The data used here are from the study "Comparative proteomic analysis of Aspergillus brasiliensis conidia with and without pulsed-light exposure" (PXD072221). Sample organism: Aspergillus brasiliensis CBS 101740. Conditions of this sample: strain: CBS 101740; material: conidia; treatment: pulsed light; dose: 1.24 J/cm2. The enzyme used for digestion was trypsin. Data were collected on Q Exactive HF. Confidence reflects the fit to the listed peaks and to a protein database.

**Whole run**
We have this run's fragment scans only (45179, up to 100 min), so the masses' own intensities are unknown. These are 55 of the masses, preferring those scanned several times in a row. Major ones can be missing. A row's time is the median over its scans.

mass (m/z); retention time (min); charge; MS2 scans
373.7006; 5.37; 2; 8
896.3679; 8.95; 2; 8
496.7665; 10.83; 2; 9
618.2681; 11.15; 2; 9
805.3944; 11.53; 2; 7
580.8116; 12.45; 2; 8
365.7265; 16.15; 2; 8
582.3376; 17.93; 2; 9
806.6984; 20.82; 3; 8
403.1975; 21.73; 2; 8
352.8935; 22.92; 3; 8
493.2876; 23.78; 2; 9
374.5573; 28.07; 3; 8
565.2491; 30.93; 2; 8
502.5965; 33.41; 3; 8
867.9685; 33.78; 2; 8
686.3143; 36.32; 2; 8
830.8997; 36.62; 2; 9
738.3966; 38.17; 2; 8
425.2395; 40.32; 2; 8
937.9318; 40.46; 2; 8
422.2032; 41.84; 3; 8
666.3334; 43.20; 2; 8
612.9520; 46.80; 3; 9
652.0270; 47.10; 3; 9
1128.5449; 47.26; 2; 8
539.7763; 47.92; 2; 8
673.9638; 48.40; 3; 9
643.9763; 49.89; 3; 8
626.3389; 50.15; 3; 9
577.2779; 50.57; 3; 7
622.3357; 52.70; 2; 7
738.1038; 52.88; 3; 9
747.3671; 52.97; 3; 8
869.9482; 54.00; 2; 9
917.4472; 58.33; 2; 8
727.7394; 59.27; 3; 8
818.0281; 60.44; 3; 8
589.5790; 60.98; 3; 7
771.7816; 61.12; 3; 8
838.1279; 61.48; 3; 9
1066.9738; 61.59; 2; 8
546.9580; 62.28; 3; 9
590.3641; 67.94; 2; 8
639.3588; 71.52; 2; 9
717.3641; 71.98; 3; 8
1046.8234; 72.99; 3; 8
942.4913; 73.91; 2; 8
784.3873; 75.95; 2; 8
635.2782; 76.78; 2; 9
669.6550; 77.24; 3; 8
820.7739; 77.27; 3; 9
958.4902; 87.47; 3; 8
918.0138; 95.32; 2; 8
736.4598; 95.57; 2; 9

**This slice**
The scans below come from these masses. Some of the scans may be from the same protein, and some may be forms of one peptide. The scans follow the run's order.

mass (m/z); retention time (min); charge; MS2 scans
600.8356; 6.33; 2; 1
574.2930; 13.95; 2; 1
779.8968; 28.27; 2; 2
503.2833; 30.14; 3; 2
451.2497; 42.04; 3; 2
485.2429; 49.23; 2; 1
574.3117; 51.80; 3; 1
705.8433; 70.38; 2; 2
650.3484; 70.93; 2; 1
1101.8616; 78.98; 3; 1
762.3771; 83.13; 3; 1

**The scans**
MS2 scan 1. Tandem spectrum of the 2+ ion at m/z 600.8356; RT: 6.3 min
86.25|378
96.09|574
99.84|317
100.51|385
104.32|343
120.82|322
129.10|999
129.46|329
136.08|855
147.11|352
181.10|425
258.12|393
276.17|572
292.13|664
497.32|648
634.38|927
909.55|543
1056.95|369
Matches:
  YQFKHPRPK	firm
Identified fragments: 129.10 (y1-H2O); 136.08 (immonium Y); 147.11 (y1); 276.17 (int FK); 292.13 (b2); 497.32 (y4); 634.38 (y5); 909.55 (y7)

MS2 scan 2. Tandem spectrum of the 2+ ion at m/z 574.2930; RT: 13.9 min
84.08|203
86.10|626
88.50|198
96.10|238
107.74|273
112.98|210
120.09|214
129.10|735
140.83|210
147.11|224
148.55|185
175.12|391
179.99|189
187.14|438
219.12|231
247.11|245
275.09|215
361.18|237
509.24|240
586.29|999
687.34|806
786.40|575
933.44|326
Matches:
  ITM(ox)VTPQGER	firm
Identified fragments: 86.10 (immonium L/I); 175.12 (y1); 187.14 (a2); 219.12 (int M(ox)V-CO); 247.11 (int M(ox)V); 361.18 (y3); 509.24 (y9-NH3 2+); 586.29 (y5); 687.34 (y6); 786.40 (y7); 933.44 (y8)

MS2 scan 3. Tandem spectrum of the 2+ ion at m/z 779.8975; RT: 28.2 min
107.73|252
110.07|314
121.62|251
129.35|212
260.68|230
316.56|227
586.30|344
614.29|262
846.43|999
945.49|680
Matches:
  IYEAHVGISSPETR	tentative
Identified fragments: 110.07 (immonium H); 586.30 (a5); 614.29 (b5); 846.43 (y8); 945.49 (y9)

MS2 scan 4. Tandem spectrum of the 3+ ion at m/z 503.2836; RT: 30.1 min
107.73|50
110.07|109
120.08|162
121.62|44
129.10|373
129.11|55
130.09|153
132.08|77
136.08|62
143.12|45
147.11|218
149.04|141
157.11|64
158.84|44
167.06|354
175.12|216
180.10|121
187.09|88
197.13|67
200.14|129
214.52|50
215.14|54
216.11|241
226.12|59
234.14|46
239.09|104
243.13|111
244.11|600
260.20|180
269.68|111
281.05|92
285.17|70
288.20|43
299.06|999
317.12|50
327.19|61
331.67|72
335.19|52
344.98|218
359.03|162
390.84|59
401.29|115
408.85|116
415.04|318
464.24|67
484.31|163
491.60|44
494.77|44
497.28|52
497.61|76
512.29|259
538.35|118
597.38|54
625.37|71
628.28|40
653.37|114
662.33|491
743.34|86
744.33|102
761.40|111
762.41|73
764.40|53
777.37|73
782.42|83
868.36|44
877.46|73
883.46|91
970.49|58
Matches:
  RQLNLTEDHLLR	firm
Identified fragments: 110.07 (immonium H); 129.11 (a1); 157.11 (y1-H2O); 175.12 (y1); 269.68 (y4 2+); 285.17 (b2); 288.20 (y2); 327.19 (y5 2+); 401.29 (y3); 497.28 (precursor-H2O 3+); 497.61 (precursor-NH3 3+); 512.29 (b4); 538.35 (y4); 597.38 (a5); 625.37 (b5); 653.37 (y5); 764.40 (y6-H2O); 782.42 (y6); 883.46 (y7); 970.49 (b8)
Apparently also in the isolation window: GWVPTESTK, charge 2, m/z 502.76; its peaks: 147.11 (y1); 244.11 (b2); 335.19 (y3); 464.24 (y4); 662.33 (y6); 761.40 (y7)

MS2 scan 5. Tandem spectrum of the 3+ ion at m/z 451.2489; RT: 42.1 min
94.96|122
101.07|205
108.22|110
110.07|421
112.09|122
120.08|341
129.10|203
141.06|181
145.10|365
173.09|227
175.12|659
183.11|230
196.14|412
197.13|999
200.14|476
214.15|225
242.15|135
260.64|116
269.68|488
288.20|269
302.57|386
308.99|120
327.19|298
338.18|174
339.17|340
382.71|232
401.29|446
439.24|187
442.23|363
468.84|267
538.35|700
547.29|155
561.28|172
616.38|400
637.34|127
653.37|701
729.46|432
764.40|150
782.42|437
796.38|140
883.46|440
Relative to scan 4, the neutral mass is about 156.10 Da lighter. Shared peaks include that scan's y2, y3, y4, y4 2+, y5, y5 2+, y6 and y7.
Matches:
  QLNLTEDHLLR	firm
Identified fragments: 101.07 (a1); 110.07 (immonium H); 112.09 (immonium R-NH3); 175.12 (y1); 214.15 (a2); 242.15 (b2); 269.68 (y4 2+); 288.20 (y2); 327.19 (y5 2+); 338.18 (b3-H2O); 339.17 (b3-NH3); 382.71 (y6-H2O 2+); 401.29 (y3); 442.23 (y7 2+); 538.35 (y4); 547.29 (y9-NH3 2+); 653.37 (y5); 764.40 (y6-H2O); 782.42 (y6); 796.38 (b7-H2O); 883.46 (y7)

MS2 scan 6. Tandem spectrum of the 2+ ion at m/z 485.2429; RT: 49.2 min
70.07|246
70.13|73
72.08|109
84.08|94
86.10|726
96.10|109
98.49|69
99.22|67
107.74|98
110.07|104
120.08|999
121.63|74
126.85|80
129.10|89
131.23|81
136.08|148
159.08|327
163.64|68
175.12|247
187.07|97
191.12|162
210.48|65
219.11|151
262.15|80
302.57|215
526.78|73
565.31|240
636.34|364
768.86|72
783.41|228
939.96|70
Matches:
  DAFANYIR	firm
Identified fragments: 86.10 (immonium L/I); 120.08 (immonium F); 136.08 (immonium Y); 159.08 (a2); 175.12 (y1); 187.07 (b2); 191.12 (int AF-CO); 219.11 (int AF); 565.31 (y4); 636.34 (y5); 783.41 (y6)

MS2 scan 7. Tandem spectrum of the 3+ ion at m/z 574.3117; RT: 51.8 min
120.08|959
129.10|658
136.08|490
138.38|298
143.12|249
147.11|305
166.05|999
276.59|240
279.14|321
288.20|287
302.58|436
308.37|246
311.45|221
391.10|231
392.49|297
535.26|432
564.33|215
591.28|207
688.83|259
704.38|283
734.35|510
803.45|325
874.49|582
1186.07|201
Matches:
  HVSPNAQIAVLSDLEK	good
Identified fragments: 129.10 (y1-H2O); 147.11 (y1); 535.26 (b5); 704.38 (y6); 803.45 (y7); 874.49 (y8)

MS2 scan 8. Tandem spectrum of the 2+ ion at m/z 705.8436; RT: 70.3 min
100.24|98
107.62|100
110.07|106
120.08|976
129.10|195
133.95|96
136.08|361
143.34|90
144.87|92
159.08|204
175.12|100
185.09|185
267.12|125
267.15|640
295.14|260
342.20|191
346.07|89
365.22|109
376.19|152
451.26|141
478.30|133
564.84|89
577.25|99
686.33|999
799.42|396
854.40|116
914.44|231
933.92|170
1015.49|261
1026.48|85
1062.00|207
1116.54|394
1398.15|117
Matches:
  FFTTDLPWNNR	firm
Identified fragments: 120.08 (immonium F); 175.12 (y1); 267.15 (a2); 295.14 (b2); 686.33 (y5); 799.42 (y6); 914.44 (y7); 1015.49 (y8); 1116.54 (y9)

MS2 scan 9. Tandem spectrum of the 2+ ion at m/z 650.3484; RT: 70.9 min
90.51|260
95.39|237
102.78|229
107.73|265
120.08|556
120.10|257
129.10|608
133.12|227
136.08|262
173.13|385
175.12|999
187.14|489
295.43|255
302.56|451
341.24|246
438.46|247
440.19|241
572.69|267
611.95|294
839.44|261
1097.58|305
Matches: unknown

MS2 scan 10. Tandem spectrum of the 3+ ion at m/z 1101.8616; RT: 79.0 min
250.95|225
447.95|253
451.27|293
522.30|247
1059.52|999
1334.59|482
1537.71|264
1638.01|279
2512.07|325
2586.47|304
Matches:
  LVTHALGGEGYLNFEGN(deam)EFGHPEWLDFPR isolated at M+1	speculative
  LVTHALGGEGYLN(deam)FEGNEFGHPEWLDFPR isolated at M+1	speculative
  LVTHALGGEGYLNFEGNEFGHPEWLDFPR isolated at M+2	speculative
Identified fragments, assuming the first: 451.27 (b4); 522.30 (b5); 1059.52 (y8); 1334.59 (y23 2+)

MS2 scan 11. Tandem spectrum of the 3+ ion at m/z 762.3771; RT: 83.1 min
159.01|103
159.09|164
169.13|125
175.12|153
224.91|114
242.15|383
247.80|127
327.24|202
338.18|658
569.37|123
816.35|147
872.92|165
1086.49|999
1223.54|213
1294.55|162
Matches:
  AGLLWIFNFHPSNSFTDYR	good
Identified fragments: 159.09 (immonium W); 175.12 (y1); 242.15 (b3); 338.18 (y2); 816.35 (y13 2+); 872.92 (y14 2+); 1086.49 (y9); 1223.54 (y10)

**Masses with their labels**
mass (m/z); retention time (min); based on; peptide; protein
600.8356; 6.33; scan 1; YQFKHPRPK; 1,4-alpha-glucan-branching enzyme (A0A1L9UZT2)
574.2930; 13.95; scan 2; ITM(ox)VTPQGER; 1,4-alpha-glucan-branching enzyme (A0A1L9UZT2)
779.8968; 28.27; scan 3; IYEAHVGISSPETR (uncertain); 1,4-alpha-glucan-branching enzyme (A0A1L9UZT2), if the peptide is right
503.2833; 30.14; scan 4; RQLNLTEDHLLR; 1,4-alpha-glucan-branching enzyme (A0A1L9UZT2)
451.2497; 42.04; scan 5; QLNLTEDHLLR; 1,4-alpha-glucan-branching enzyme (A0A1L9UZT2)
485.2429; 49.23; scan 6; DAFANYIR; Nudix hydrolase domain-containing protein (A0A1L9UY41)
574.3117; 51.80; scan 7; HVSPNAQIAVLSDLEK; Nudix hydrolase domain-containing protein (A0A1L9UY41)
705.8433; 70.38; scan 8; FFTTDLPWNNR; 1,4-alpha-glucan-branching enzyme (A0A1L9UZT2)
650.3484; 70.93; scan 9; unlabelled; -
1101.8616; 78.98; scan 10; LVTHALGGEGYLNFEGN(deam)EFGHPEWLDFPR isolated at M+1 (only a guess); 1,4-alpha-glucan-branching enzyme (A0A1L9UZT2), if the peptide is right
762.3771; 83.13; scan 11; AGLLWIFNFHPSNSFTDYR; 1,4-alpha-glucan-branching enzyme (A0A1L9UZT2)

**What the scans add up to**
- Scans 1, 2, 4, 5, 8 and 11: 6 peptides of 1,4-alpha-glucan-branching enzyme (ASPBRDRAFT_165825, A0A1L9UZT2). These scans cover residues 132-141, 175-183, 556-567, 610-628 and 660-670 of its 692 residues. Scans 3 and 10 may belong here too.
- Scans 6 and 7: 2 peptides of Nudix hydrolase domain-containing protein (ASPBRDRAFT_117170, A0A1L9UY41). These scans cover residues 290-297 and 421-436 of its 534 residues.